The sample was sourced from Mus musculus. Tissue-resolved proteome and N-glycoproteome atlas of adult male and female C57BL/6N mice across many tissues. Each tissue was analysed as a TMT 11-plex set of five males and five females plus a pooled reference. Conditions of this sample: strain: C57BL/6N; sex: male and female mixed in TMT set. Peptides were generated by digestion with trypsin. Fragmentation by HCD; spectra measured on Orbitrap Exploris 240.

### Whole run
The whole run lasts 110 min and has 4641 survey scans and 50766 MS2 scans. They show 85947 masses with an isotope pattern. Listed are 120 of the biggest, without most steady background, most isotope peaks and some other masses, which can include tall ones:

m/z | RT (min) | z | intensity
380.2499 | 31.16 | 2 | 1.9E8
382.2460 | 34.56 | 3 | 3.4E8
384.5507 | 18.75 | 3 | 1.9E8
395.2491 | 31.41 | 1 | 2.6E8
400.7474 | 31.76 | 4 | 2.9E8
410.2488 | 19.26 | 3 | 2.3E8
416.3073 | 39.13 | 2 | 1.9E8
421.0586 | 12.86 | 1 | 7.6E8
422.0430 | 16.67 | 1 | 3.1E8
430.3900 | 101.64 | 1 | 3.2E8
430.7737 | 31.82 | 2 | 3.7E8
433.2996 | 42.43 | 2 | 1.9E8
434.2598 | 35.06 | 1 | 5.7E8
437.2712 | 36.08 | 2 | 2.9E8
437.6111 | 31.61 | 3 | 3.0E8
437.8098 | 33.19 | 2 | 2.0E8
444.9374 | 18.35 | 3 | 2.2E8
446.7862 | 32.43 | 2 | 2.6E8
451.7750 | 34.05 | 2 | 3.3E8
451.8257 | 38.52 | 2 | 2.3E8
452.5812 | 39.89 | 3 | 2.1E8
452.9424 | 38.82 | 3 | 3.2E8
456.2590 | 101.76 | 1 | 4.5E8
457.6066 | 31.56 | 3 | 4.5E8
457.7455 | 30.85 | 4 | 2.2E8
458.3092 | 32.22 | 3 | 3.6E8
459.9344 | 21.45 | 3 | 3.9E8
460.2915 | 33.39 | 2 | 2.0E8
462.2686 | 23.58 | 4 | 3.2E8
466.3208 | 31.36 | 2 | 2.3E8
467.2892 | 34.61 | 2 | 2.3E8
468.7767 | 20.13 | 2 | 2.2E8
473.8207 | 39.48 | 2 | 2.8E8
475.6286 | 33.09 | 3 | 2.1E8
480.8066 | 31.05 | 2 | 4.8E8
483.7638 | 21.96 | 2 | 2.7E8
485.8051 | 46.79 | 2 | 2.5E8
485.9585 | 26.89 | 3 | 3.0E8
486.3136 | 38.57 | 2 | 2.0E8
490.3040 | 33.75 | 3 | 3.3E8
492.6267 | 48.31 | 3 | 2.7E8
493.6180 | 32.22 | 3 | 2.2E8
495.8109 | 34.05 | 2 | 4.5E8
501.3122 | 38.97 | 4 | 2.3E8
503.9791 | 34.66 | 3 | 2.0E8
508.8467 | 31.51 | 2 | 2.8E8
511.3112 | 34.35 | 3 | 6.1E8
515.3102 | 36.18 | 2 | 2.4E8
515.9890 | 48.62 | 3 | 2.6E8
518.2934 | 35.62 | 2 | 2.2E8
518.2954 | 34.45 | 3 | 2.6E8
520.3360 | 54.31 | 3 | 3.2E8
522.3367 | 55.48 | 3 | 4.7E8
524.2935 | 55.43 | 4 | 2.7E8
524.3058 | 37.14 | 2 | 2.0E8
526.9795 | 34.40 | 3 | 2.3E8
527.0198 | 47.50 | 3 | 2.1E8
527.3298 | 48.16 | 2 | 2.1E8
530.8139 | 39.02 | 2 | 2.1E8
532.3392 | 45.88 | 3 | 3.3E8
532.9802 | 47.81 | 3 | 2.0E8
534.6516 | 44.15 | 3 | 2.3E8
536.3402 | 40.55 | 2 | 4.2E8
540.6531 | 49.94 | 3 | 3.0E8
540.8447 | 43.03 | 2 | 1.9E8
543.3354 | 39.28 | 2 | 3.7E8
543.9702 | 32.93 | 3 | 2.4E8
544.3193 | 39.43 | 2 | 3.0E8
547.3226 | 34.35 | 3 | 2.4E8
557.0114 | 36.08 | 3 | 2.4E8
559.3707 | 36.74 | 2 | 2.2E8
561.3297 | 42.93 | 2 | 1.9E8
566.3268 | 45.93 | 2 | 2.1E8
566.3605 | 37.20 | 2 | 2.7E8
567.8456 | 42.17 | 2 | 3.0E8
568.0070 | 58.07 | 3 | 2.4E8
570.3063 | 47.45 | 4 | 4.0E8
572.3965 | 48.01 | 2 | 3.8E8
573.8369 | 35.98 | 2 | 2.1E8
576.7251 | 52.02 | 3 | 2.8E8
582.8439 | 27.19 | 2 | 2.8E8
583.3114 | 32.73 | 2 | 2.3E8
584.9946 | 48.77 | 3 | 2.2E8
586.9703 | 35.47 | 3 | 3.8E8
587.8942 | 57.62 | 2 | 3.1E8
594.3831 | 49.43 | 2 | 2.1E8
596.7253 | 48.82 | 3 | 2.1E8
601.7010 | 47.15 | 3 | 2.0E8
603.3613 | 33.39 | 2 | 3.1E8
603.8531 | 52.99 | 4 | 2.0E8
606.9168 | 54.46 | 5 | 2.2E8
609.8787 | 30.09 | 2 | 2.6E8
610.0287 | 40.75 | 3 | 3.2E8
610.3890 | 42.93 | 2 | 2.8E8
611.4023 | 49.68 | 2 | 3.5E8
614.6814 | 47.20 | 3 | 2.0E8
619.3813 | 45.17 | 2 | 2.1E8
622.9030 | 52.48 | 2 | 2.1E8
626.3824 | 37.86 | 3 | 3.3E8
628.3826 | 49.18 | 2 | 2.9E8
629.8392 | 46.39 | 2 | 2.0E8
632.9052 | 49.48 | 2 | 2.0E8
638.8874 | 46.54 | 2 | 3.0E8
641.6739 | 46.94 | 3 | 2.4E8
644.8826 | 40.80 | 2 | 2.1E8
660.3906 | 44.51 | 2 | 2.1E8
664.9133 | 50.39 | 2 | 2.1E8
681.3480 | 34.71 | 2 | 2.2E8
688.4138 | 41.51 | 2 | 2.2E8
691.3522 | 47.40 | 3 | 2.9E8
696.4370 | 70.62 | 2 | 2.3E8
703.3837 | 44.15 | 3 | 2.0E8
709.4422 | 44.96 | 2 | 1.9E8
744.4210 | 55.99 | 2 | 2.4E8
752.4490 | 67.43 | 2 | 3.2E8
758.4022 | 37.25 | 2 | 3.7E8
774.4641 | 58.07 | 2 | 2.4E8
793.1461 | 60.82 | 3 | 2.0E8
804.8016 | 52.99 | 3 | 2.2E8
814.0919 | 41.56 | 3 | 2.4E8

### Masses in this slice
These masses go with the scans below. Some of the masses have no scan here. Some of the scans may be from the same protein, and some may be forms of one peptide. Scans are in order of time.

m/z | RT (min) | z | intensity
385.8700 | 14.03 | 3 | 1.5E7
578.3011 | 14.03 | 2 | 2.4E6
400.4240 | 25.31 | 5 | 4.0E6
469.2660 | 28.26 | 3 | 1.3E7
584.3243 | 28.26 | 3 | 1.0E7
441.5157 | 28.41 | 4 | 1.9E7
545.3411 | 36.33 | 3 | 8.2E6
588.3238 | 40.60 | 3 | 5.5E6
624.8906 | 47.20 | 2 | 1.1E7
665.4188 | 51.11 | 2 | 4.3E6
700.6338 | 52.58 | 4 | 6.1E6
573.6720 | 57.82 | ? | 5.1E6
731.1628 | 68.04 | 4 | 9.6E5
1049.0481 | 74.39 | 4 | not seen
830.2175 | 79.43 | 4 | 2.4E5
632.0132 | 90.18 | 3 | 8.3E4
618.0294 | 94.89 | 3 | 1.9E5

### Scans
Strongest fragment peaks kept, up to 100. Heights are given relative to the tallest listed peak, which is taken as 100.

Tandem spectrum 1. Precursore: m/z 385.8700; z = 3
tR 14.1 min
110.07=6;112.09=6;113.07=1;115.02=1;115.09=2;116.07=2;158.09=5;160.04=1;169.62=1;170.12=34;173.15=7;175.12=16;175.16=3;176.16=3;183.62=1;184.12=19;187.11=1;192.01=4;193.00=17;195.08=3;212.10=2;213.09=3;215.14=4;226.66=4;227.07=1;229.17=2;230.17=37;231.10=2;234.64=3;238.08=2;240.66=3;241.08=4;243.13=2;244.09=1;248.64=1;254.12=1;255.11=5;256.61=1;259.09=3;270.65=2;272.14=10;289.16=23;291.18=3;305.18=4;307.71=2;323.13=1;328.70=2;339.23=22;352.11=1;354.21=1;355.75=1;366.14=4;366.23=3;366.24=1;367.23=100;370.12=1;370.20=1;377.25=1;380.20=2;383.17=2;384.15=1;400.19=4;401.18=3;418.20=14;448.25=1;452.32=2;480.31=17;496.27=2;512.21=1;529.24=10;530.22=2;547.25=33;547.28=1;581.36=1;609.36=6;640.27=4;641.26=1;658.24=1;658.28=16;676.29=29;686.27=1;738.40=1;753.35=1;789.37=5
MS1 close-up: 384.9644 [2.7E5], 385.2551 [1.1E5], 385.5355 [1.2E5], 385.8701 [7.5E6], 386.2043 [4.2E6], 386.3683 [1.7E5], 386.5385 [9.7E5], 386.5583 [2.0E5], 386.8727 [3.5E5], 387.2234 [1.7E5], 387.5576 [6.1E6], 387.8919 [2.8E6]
Top candidate: (tmt)-HLEEENR
P(correct): 99%
Also possible: none in contention
Peak assignments:
immonium H 110.07
immonium R-NH3 112.09
y1-NH3 158.09
y1 175.12
b1++ 184.12
int(LE-CO) 215.14
whole tag 230.17
int(EE-CO) 231.10
b2++ 240.66
int(EE-H2O) 241.08
int(LE) 243.13
int(EN) 244.09
int(EE) 259.09
y2-NH3 272.14
y2 289.16
b3++ 305.18
a1 339.23
b1 367.23
y3-H2O 400.19
y3-NH3 401.18
y3 418.20
a2 452.32
b2 480.31
y4-H2O 529.24
y4-NH3 530.22
y4 547.25
a3 581.36
b3 609.36
y5-H2O 658.28
y5 676.29
b4 738.40
y6 789.37

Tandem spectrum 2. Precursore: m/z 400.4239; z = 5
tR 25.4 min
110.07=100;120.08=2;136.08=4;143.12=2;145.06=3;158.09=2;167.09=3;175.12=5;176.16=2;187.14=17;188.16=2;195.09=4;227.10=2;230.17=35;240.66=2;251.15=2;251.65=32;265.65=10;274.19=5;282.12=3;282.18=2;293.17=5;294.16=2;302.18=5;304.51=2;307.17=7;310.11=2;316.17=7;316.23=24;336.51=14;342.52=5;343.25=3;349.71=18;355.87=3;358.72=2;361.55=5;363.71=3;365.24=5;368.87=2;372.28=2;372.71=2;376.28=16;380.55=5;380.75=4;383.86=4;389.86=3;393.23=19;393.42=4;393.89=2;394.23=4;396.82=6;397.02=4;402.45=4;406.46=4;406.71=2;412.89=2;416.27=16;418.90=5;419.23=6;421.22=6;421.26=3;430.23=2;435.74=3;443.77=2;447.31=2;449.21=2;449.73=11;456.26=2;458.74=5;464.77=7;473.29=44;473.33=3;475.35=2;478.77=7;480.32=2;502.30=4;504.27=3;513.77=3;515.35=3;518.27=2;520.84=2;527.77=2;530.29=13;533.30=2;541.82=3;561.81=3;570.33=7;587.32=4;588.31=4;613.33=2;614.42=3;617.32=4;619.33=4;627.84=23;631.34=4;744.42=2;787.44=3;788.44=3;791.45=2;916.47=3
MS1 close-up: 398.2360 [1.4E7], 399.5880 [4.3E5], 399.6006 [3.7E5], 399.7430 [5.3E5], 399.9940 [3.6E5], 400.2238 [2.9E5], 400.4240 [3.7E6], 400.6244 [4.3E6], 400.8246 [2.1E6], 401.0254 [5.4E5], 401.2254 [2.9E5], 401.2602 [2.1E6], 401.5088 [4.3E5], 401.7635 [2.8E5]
Top candidate: (tmt)-YHTIN(deam)GHNAEVRK(tmt)
P(correct): 99%
Also possible: none in contention
Peak assignments:
immonium H 110.07
immonium Y 136.08
int(GH-CO) 167.09
int(GH) 195.09
whole tag 230.17
b2++ 265.65
b3-H2O++ 307.17
int(N(deam)GH) 310.11
b3++ 316.17
y3++ 316.23
y7+++ 361.55
b4-H2O++ 363.71
a1 365.24
b4++ 372.71
y1 376.28
y8+++ 380.55
y4++ 380.75
b8+++ 389.86
b1 393.23
precursor-H2O^5 396.82
precursor-NH3^5 397.02
y5++ 416.27
y9+++ 418.90
y9+++ isotope 419.23
b5-H2O++ 421.22
b5++ 430.23
b6-H2O++ 449.73
int(AEVR) 456.26
b6++ 458.74
y6-NH3++ 464.77
y6++ 473.29
a2 502.30
y2-NH3 515.35
b7-H2O++ 518.27
b2 530.29
y7-NH3++ 533.30
y7++ 541.82
y8-NH3++ 561.81
y8++ 570.33
b3-H2O 613.33
y3-NH3 614.42
y9-NH3++ 619.33
y9++ 627.84
b3 631.34
b4 744.42
b6 916.47

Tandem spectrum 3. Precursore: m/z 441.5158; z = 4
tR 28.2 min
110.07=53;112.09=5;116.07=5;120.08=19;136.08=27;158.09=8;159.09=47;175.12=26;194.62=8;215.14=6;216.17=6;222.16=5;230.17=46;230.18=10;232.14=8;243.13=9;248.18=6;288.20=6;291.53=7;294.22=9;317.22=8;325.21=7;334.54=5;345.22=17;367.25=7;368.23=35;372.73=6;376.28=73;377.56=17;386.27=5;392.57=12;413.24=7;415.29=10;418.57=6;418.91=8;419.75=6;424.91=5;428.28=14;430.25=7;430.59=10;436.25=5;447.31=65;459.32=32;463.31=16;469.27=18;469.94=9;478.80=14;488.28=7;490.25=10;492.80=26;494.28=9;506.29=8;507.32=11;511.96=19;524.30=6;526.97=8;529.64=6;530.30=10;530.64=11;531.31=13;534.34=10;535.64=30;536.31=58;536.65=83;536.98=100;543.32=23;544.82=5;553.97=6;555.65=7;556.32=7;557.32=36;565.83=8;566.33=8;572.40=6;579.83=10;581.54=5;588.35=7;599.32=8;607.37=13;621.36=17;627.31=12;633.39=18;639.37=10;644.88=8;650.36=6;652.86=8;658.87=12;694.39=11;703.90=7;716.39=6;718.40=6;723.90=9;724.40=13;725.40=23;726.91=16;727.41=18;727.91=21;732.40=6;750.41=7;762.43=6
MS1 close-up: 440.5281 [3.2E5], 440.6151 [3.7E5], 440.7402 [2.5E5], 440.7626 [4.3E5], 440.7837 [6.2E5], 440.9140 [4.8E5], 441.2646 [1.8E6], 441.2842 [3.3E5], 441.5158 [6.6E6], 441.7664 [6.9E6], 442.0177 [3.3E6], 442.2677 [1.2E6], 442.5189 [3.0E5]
Top candidate: (tmt)-K(tmt)EREEWAK(tmt)
P(correct): 99%
Also possible: none in contention
Peak assignments:
immonium R-NH3 112.09
immonium W 159.09
whole tag 230.17
b3+++ 291.53
b1++ 294.22
b4+++ 334.54
y1 376.28
b5+++ 377.56
b3-NH3++ 428.28
y2 447.31
b4-NH3++ 492.80
y6++ 524.30
b5-NH3++ 557.32
b5++ 565.83
b5++ isotope 566.33
y3 633.39
b6-NH3++ 650.36
b6++ 658.87
b7++ 694.39
y4 762.43

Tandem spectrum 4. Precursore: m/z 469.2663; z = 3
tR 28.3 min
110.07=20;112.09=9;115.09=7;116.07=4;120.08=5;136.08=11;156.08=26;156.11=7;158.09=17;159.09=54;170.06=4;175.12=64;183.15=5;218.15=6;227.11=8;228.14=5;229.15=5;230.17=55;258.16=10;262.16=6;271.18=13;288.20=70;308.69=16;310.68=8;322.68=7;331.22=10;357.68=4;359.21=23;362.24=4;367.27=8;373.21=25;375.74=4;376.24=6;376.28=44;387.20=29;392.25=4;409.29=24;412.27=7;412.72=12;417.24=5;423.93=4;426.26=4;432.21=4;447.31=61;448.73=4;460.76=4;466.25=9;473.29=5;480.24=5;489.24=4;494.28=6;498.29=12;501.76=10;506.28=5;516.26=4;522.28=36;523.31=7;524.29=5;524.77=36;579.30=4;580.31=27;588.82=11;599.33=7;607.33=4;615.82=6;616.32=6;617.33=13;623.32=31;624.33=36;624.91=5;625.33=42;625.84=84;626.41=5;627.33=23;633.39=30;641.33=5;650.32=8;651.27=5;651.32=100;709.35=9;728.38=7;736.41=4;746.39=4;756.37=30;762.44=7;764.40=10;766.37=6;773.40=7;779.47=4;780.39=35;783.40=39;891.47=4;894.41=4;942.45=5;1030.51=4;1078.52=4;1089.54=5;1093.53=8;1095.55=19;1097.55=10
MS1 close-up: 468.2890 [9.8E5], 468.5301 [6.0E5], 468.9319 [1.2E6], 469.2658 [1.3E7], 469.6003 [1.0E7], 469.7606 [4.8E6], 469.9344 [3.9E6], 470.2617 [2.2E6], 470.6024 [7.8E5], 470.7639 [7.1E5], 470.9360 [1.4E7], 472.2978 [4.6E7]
Compared with scan 3, this peptide measures about 357.26 Da lighter. The peaks in common include that scan's y1, y2, y3, y4 and y6++. Shifted by that mass, divided by the ion's charge: scan 3's b5++ to 387.20 (b4++ here), b6++ to 480.24 (b5++ here).
Top candidate: (tmt)-EREEWAK(tmt)
P(correct): 99%
Also possible: none in contention
Peak assignments:
immonium R-NH3 112.09
immonium W 159.09
whole tag 230.17
b2++ 258.16
y3-NH3++ 308.69
b3++ 322.68
a1 331.22
b1 359.21
y4-NH3++ 373.21
y1 376.28
b4++ 387.20
y2 447.31
b5++ 480.24
b2-NH3 498.29
y6++ 524.29
b3-NH3 627.33
y3 633.39
b4-NH3 756.37
y4 762.44
b4 773.40
y5 891.47
b5-NH3 942.45
b6 1030.51

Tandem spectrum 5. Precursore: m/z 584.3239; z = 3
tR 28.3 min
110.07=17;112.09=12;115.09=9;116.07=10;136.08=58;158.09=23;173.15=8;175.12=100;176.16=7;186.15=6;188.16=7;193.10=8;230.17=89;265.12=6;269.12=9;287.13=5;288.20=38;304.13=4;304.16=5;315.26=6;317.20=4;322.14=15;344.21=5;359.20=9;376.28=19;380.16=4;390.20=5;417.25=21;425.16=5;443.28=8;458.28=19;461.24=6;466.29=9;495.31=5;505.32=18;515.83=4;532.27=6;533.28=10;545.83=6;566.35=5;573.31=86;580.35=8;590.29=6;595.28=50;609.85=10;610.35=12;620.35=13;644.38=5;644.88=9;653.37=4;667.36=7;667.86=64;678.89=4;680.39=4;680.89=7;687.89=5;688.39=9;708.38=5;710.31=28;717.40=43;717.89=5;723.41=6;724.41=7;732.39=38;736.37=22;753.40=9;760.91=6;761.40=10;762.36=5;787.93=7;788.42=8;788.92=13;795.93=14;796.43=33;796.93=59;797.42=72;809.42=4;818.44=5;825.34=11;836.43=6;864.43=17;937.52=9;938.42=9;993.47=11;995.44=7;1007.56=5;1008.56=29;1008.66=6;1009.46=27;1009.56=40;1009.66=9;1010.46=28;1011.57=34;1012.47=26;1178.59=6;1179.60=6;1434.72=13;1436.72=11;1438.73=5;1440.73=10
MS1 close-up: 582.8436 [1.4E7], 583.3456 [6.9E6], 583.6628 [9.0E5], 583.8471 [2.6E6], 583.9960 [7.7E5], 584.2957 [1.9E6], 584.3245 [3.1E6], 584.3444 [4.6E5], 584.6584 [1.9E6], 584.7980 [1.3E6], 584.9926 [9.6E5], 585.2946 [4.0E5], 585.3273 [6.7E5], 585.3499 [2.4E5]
Top candidate: (tmt)-SSEVK(tmt)TEDELR
P(correct): 99%
Also possible: none in contention
Peak assignments:
immonium R-NH3 112.09
y1-NH3 158.09
y1 175.12
whole tag 230.17
y2 288.20
b1 317.20
y3 417.25
b5++ 495.31
y4 532.27
b3 533.28
b6++ 545.83
y8++ 609.85
b7++ 610.35
b8++ 667.86
y10++ 717.89
b9++ 732.39
y6 762.36

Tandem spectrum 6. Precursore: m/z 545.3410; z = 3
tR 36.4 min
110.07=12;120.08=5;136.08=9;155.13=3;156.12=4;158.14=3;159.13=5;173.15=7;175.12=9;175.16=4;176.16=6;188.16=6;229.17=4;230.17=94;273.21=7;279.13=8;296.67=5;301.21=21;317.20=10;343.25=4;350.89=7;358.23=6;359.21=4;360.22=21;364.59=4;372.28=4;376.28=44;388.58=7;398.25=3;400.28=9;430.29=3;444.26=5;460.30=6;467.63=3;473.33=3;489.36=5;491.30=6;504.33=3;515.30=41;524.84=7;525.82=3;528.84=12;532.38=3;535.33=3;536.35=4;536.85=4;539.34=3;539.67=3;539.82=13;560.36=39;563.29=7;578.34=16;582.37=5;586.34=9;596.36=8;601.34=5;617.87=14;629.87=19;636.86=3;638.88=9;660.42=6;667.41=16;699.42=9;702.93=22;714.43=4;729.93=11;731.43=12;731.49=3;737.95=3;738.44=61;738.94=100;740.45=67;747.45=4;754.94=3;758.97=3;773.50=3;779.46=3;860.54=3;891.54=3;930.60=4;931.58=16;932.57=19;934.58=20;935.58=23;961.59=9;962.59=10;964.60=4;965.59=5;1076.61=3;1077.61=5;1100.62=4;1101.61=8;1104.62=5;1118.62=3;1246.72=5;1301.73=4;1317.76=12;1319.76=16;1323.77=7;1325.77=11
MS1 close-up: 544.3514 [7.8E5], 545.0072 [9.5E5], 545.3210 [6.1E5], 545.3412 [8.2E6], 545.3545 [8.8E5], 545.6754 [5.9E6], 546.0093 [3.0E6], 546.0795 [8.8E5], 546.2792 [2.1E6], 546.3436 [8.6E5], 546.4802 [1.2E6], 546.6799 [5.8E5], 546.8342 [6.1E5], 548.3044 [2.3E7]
Top candidate: (tmt)-AVDALK(tmt)SDK(tmt)
P(correct): 99%
Also possible: none in contention
Peak assignments:
whole tag 230.17
a1 273.21
b1 301.21
a2 372.28
y1 376.28
b2 400.28
y2 491.30
b3 515.30
y5++ 524.84
b6++ 528.84
precursor-H2O+++ 539.34
precursor-H2O+++ isotope 539.67
y6++ 560.36
y3 578.34
b4 586.34
y7++ 617.87
b8++ 629.87
y8++ 667.41
b5 699.42

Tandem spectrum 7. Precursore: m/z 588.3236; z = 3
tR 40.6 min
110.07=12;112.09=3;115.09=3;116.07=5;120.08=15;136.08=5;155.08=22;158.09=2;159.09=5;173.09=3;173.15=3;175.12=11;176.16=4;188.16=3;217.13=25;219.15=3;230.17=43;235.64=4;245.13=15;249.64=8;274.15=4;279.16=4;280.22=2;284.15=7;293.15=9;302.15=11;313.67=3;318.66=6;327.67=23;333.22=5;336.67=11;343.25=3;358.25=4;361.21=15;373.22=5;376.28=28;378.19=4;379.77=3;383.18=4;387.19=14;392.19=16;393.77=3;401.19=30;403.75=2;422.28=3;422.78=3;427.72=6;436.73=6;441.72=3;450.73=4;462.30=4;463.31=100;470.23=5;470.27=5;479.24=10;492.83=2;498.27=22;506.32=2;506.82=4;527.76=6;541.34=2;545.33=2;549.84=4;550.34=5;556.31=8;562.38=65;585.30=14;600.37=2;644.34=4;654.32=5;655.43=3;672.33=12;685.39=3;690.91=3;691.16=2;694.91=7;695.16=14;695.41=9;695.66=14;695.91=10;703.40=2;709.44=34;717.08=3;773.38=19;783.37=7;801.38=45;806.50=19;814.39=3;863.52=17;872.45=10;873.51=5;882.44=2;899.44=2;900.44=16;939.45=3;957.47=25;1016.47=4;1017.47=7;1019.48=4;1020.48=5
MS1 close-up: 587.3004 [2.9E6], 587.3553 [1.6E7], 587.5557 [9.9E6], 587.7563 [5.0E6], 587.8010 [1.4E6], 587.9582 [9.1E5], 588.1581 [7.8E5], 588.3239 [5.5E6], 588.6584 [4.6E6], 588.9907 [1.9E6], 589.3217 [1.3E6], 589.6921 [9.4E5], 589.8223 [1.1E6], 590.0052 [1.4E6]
Top candidate: (tmt)-MHSSEVGPFVSK(tmt)
P(correct): 99%
Also possible: none in contention
Peak assignments:
immonium H 110.07
immonium F 120.08
int(GP) 155.08
int(PF-CO) 217.13
whole tag 230.17
int(PF) 245.13
b2++ 249.64
b3-H2O++ 284.15
b3++ 293.15
int(GPF) 302.15
b4-H2O++ 327.67
a1 333.22
b4++ 336.67
b1 361.21
y1 376.28
b5-H2O++ 392.19
b5++ 401.19
y5++ 403.75
b6-H2O++ 441.72
b6++ 450.73
y2 463.31
b7-H2O++ 470.23
a2 470.27
b7++ 479.24
b2 498.27
b8++ 527.76
y3 562.38
b3 585.30
a4 644.34
b4-H2O 654.32
b4 672.33
y4 709.44
a5 773.38
b5-H2O 783.37
b5 801.38
y5 806.50
y6 863.52
a6 872.45
b6-H2O 882.44
b6 900.44
b7-H2O 939.45
b7 957.47

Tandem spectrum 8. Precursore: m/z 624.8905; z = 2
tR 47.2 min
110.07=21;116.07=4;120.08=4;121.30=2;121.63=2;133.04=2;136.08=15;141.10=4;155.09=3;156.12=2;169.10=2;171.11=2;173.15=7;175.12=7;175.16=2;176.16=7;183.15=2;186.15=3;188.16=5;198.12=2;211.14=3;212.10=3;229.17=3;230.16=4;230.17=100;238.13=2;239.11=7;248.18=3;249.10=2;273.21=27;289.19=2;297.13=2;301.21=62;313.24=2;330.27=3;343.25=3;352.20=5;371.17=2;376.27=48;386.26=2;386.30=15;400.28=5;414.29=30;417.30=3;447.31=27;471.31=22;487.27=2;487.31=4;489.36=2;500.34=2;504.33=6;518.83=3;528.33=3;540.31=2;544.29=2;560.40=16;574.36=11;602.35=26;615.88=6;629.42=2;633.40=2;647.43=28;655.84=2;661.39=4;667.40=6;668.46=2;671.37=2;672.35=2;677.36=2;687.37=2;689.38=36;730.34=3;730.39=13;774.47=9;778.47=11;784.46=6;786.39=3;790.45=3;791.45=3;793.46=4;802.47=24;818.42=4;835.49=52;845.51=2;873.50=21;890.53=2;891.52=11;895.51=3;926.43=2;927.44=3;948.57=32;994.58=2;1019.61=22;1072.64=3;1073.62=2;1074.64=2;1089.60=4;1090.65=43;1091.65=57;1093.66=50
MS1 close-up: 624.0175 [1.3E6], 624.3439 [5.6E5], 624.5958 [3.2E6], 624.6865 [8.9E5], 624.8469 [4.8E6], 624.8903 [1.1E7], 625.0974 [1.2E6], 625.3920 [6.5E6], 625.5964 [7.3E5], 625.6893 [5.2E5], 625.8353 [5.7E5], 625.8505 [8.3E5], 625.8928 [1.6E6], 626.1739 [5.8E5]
Top candidate: (tmt)-AIGMSLAK(tmt)
P(correct): 99%
Also possible: none in contention
Peak assignments:
int(IG) 171.11
whole tag 230.17
a1 273.21
b1 301.21
y1 376.27
a2 386.30
b2 414.29
y2 447.31
b3 471.31
y3 560.40
a4 574.36
b4 602.35
precursor-H2O++ 615.88
y4-H2O 629.42
y4 647.43
a5 661.39
b5-H2O 671.37
b5 689.38
a6 774.47
y5 778.47
b6-H2O 784.46
b6 802.47
y6 835.49
a7 845.51
b7 873.50
y7 948.57

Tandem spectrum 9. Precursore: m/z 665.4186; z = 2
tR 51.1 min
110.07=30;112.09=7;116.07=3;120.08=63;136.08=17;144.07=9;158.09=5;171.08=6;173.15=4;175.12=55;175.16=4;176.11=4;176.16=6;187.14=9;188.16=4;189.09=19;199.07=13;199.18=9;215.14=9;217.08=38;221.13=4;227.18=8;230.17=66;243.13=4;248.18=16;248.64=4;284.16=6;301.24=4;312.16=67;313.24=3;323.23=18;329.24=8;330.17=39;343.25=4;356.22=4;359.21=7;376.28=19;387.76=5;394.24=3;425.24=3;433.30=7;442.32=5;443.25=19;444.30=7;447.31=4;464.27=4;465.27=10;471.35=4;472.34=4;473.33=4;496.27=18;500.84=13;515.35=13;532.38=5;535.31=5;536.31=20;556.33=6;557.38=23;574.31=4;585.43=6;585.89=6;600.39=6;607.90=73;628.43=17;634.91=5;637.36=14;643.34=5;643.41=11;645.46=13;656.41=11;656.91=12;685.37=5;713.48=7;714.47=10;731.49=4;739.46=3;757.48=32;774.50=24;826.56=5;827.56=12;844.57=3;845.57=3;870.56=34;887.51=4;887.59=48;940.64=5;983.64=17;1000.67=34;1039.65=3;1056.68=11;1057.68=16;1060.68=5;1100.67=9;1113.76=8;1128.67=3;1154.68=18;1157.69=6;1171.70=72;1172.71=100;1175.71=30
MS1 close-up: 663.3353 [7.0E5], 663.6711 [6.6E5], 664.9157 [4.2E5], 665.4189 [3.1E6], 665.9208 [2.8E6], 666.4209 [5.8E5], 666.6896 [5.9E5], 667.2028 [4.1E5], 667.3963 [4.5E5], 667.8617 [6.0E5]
Top candidate: EISLLK(tmt)ELR
P(correct): 75%
Also possible: EISLLEK(tmt)LR (confidence 20%)
The peaks leave doubt about the order of one residue pair.
Peak assignments, assuming the first:
immonium R-NH3 112.09
y1-NH3 158.09
y1 175.12
a2 215.14
whole tag 230.17
b2 243.13
b3-H2O 312.16
b3 330.17
y4++ 387.76
b4-H2O 425.24
b4 443.25
y5++ 444.30
y6++ 500.84
b5 556.33
int(LK(tmt)E) 600.39
precursor-H2O++ 656.41
precursor-NH3++ 656.91
int(LLK(tmt)E) 713.48
y4-NH3 757.48
y4 774.50
y5-NH3 870.56
y5 887.59
y6-NH3 983.64
y6 1000.67

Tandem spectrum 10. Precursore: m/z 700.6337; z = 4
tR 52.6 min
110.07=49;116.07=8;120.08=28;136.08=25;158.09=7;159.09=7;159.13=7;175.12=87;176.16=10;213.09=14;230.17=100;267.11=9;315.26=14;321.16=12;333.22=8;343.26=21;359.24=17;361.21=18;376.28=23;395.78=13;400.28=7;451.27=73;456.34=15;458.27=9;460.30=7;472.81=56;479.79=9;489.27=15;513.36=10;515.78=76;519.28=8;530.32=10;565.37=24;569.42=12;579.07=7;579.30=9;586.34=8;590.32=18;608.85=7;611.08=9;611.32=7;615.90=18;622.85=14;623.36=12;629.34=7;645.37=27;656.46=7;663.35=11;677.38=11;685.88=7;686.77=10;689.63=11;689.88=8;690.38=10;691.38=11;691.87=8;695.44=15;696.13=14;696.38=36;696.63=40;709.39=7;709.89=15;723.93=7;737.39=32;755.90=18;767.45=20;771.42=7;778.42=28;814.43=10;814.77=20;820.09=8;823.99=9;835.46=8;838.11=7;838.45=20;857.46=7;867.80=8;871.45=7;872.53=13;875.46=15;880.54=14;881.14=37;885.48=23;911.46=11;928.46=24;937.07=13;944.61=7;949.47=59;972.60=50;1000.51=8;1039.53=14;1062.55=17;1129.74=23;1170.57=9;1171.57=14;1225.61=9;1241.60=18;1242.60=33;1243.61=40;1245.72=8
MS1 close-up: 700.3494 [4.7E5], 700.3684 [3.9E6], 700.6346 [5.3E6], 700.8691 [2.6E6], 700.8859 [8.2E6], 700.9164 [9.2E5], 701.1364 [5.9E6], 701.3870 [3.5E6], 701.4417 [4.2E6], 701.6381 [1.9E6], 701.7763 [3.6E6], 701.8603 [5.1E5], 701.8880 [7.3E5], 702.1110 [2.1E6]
Top candidate: (tmt)-LGLMRDDTLHETEDVK(tmt)EAIR
P(correct): 99%
Also possible: none in contention
Peak assignments:
immonium H 110.07
y1-NH3 158.09
y1 175.12
whole tag 230.17
a1 315.26
b1 343.26
y3 359.24
b2 400.28
b6++ 458.27
y6++ 472.81
b3 513.36
b7++ 515.78
y11+++ 519.28
y7++ 530.32
b9++ 622.85
y9++ 645.37
b10++ 691.38
precursor-H2O++++ 696.13
precursor-NH3++++ 696.38
precursor-NH3++++ isotope 696.63
y10++ 709.89
b11++ 755.90
b16+++ 771.42
y11++ 778.42
b17+++ 814.43
b17+++ isotope 814.77
b18+++ 838.11
y13++ 885.48
b14++ 928.46
y6 944.61
y15++ 1000.51

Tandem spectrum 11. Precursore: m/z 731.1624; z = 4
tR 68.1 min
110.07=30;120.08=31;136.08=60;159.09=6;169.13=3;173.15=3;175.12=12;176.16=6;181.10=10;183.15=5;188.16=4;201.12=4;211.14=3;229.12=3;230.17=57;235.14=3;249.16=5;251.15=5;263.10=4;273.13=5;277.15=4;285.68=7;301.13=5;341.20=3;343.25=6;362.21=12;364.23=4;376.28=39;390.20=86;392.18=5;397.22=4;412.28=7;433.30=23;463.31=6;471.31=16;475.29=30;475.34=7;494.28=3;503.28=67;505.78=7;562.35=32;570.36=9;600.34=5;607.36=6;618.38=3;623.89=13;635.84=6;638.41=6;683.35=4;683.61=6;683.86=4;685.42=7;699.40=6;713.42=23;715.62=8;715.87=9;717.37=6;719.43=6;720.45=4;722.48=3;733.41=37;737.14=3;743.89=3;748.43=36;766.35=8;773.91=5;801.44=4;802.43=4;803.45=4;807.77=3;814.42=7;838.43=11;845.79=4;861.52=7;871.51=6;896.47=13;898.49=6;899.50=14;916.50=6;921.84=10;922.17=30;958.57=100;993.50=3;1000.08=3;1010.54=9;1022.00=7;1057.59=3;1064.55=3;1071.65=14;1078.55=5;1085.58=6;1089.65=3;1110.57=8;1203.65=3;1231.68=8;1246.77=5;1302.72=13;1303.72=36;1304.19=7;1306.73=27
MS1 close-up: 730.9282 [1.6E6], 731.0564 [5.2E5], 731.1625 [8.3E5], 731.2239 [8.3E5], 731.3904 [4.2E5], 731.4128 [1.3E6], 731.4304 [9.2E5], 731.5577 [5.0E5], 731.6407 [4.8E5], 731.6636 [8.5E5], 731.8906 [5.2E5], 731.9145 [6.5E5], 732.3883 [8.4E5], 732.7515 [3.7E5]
Top candidate: (tmt)-YEEDK(tmt)FYLEPYLK(tmt)EVIR
P(correct): 90%
Also possible: none in contention
Peak assignments:
immonium F 120.08
immonium Y 136.08
y1 175.12
whole tag 230.17
a2 494.28
y8++ 623.89
b6++ 635.84
b7++ 717.37
y13+++ 719.43
b4 766.35
b8++ 773.91
b9++ 838.43
b14+++ 845.79
y8 1246.77
Probably mixed in: (tmt)-C(cam)IPIWWK(tmt), charge 2, m/z 730.93; its peaks: y1 376.28, b2 503.28, y2 562.35, b3 600.34, b4 713.42, y3 748.43, y4 861.52, b5 899.50, y5 958.57, y6 1071.65, b6 1085.58

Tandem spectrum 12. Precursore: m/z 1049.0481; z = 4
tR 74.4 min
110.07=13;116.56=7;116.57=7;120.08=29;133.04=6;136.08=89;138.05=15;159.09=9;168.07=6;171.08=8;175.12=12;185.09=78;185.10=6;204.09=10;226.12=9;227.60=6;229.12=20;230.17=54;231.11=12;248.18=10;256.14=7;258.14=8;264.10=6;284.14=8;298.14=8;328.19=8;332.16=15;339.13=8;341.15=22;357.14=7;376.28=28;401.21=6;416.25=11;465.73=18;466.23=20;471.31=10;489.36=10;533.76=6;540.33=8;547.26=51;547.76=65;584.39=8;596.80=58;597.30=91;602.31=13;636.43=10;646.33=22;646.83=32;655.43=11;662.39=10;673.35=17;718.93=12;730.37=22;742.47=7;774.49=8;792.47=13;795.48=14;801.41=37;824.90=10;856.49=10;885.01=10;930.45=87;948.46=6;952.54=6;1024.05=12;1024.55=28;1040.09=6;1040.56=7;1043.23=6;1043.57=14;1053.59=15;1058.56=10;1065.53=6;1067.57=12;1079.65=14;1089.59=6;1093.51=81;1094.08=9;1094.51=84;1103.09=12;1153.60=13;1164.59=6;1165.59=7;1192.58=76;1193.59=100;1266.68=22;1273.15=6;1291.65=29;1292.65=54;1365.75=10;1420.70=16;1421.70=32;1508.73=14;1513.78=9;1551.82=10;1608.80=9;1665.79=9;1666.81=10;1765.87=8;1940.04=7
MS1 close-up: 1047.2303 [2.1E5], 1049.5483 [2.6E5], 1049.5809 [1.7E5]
Top candidate: (tmt)-DYTLK(tmt)PFIFQGYDSAPQDPWVLENDGHTVLLR
P(correct): 99%
Also possible: none in contention
Peak assignments:
immonium H 110.07
immonium F 120.08
immonium Y 136.08
immonium W 159.09
y1 175.12
whole tag 230.17
b5++ 540.33
b7++ 662.39
b8++ 718.93
b9++ 792.47
y7 795.48
b10++ 856.49
b11++ 885.01
b13++ 1024.05
y9 1024.55
b14-H2O++ 1058.56
y19-NH3++ 1065.53
b14++ 1067.57
b5 1079.65
b15-H2O++ 1094.08
b15++ 1103.09
y10 1153.60
y11 1266.68
b18++ 1273.15
y12 1365.75
y13 1551.82

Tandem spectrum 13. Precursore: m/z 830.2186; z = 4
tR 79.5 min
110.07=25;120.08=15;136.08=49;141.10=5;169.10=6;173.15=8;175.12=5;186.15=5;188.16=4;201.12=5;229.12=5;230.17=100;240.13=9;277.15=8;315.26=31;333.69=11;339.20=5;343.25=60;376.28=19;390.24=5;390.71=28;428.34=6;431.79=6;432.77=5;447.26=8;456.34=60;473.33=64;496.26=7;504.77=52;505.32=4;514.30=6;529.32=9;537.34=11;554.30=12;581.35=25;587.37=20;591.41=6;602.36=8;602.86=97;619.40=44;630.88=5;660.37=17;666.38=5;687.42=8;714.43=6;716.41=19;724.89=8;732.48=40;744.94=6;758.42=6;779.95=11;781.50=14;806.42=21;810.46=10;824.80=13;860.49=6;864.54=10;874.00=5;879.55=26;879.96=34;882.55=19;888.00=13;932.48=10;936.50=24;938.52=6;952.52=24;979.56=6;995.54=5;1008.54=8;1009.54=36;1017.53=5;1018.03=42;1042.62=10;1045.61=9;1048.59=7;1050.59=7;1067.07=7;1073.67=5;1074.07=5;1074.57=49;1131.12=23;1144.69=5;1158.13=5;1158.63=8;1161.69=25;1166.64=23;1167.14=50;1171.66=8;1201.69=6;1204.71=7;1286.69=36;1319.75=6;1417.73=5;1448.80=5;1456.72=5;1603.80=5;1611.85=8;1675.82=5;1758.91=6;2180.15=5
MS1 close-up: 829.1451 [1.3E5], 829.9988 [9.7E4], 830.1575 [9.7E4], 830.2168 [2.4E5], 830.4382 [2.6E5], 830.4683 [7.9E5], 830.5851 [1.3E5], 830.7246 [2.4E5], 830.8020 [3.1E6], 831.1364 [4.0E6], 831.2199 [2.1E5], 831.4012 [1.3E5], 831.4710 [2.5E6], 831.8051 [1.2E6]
Top candidate: (tmt)-LLPLDTYVESPAAVMDLVPSDK(tmt)EK(tmt)
P(correct): 99%
Also possible: none in contention
Peak assignments:
immonium Y 136.08
whole tag 230.17
int(PAA) 240.13
a1 315.26
int(PAAV) 339.20
b1 343.25
y1 376.28
a2 428.34
y3++ 431.79
b2 456.34
y2 505.32
y6++ 581.35
y7++ 630.88
y8++ 687.42
y9++ 744.94
y17+++ 758.42
b5 781.50
y10++ 810.46
b6-H2O 864.54
b6 882.55
y14++ 979.56
b7 1045.61
b8 1144.69
y6 1161.69
Probably mixed in: (tmt)-ILYLFYEDMK(tmt)ENPK(tmt), charge 3, m/z 830.80; its peaks: y2 473.33, y3 587.37, b3 619.40, y4 716.41, b4 732.48, b5 879.55, b6 1042.62, y5 1073.67, b7 1171.66, y6 1204.71, b8 1286.69, b9 1417.73, y9 1611.85, y10 1758.91

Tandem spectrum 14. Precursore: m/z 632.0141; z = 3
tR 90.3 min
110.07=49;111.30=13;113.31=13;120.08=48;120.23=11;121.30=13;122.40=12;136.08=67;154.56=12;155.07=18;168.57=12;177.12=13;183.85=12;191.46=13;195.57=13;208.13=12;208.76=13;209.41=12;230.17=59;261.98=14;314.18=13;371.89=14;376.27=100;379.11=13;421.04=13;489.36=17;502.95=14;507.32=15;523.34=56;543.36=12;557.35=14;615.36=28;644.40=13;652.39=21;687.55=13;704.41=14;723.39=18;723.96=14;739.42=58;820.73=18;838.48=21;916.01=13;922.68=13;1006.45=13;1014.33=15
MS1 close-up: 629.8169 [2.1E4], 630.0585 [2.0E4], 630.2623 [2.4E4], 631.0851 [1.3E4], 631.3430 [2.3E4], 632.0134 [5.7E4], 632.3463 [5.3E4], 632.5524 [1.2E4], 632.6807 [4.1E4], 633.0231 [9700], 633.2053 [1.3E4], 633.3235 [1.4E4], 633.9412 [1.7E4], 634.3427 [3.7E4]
Top candidate: unidentified

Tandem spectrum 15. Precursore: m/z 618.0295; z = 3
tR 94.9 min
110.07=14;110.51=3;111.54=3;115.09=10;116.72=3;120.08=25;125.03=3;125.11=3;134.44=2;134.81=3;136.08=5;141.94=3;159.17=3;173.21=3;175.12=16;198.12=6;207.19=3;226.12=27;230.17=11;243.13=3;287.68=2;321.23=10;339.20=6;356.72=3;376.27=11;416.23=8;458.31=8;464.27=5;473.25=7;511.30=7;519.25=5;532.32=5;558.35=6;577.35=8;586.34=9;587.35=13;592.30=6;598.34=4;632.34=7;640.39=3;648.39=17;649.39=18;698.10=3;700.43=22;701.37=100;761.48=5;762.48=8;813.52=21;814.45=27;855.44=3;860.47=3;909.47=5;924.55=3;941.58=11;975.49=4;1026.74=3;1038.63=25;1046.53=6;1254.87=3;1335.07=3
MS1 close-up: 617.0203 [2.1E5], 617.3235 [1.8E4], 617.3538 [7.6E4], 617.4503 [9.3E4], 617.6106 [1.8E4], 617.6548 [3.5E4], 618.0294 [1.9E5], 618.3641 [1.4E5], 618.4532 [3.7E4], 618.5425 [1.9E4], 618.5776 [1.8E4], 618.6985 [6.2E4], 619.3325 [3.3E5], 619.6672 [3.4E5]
Top candidate: (tmt)-ADGLDIPQLLEAVLR
P(correct): 99%
Also possible: none in contention
Peak assignments:
y1 175.12
int(PQ-CO) 198.12
int(PQ) 226.12
whole tag 230.17
int(LE) 243.13
int(IPQ) 339.20
b2 416.23
y4 458.31
b3 473.25
y9-NH3++ 511.30
a4 558.35
b4 586.34
y5 587.35
y6 700.43
b5 701.37
y7 813.52
b6 814.45
y8-NH3 924.55
y8 941.58
y9 1038.63
Probably mixed in: (tmt)-SFIAILDNLLTENR, charge 3, m/z 616.69; its peaks: b2 464.27, y4 519.25, b3 577.35, y5 632.34, b4 648.39, b5 761.48

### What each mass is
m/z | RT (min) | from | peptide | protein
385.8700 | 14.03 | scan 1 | (tmt)-HLEEENR | Auh
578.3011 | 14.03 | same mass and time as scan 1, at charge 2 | (tmt)-HLEEENR | Auh
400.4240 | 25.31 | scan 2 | (tmt)-YHTIN(deam)GHNAEVRK(tmt) | Hnrnpa2b1
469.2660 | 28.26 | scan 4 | (tmt)-EREEWAK(tmt) | Uqcrb
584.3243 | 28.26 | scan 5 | (tmt)-SSEVK(tmt)TEDELR | Auh
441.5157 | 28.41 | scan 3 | (tmt)-K(tmt)EREEWAK(tmt) | Uqcrb
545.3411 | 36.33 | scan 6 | (tmt)-AVDALK(tmt)SDK(tmt) | Auh
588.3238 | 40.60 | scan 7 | (tmt)-MHSSEVGPFVSK(tmt) | Auh
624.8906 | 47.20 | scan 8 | (tmt)-AIGMSLAK(tmt) | Auh
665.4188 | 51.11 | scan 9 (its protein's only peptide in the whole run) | EISLLK(tmt)ELR (uncertain) | Cdk1, if the peptide is right (rests on one peptide)
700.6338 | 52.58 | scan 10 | (tmt)-LGLMRDDTLHETEDVK(tmt)EAIR | Uqcrb
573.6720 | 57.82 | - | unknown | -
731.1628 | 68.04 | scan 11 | (tmt)-YEEDK(tmt)FYLEPYLK(tmt)EVIR | Uqcrb
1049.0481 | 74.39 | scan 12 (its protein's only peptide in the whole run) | (tmt)-DYTLK(tmt)PFIFQGYDSAPQDPWVLENDGHTVLLR | Ca15 (rests on one peptide)
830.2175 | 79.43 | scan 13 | (tmt)-LLPLDTYVESPAAVMDLVPSDK(tmt)EK(tmt) | Fuom
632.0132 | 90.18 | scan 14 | unknown | -
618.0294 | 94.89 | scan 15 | (tmt)-ADGLDIPQLLEAVLR | Fuom

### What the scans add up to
- Scans 1, 5, 6, 7 and 8: 5 peptides of Methylglutaconyl-CoA hydratase, mitochondrial (Auh, Q9JLZ3). These scans cover residues 43-53, 56-62, 89-97, 124-135 and 202-209 of its 314 residues.
- Scans 3, 4, 10 and 11: 4 peptides of Cytochrome b-c1 complex subunit 7 (Uqcrb, Q9D855). These scans cover residues 30-49, 84-100 and 103-110 of its 111 residues.
- Scans 13 and 15: 2 peptides of Fucose mutarotase (Fuom, Q8R2K1). These scans cover residues 50-88 of its 153 residues.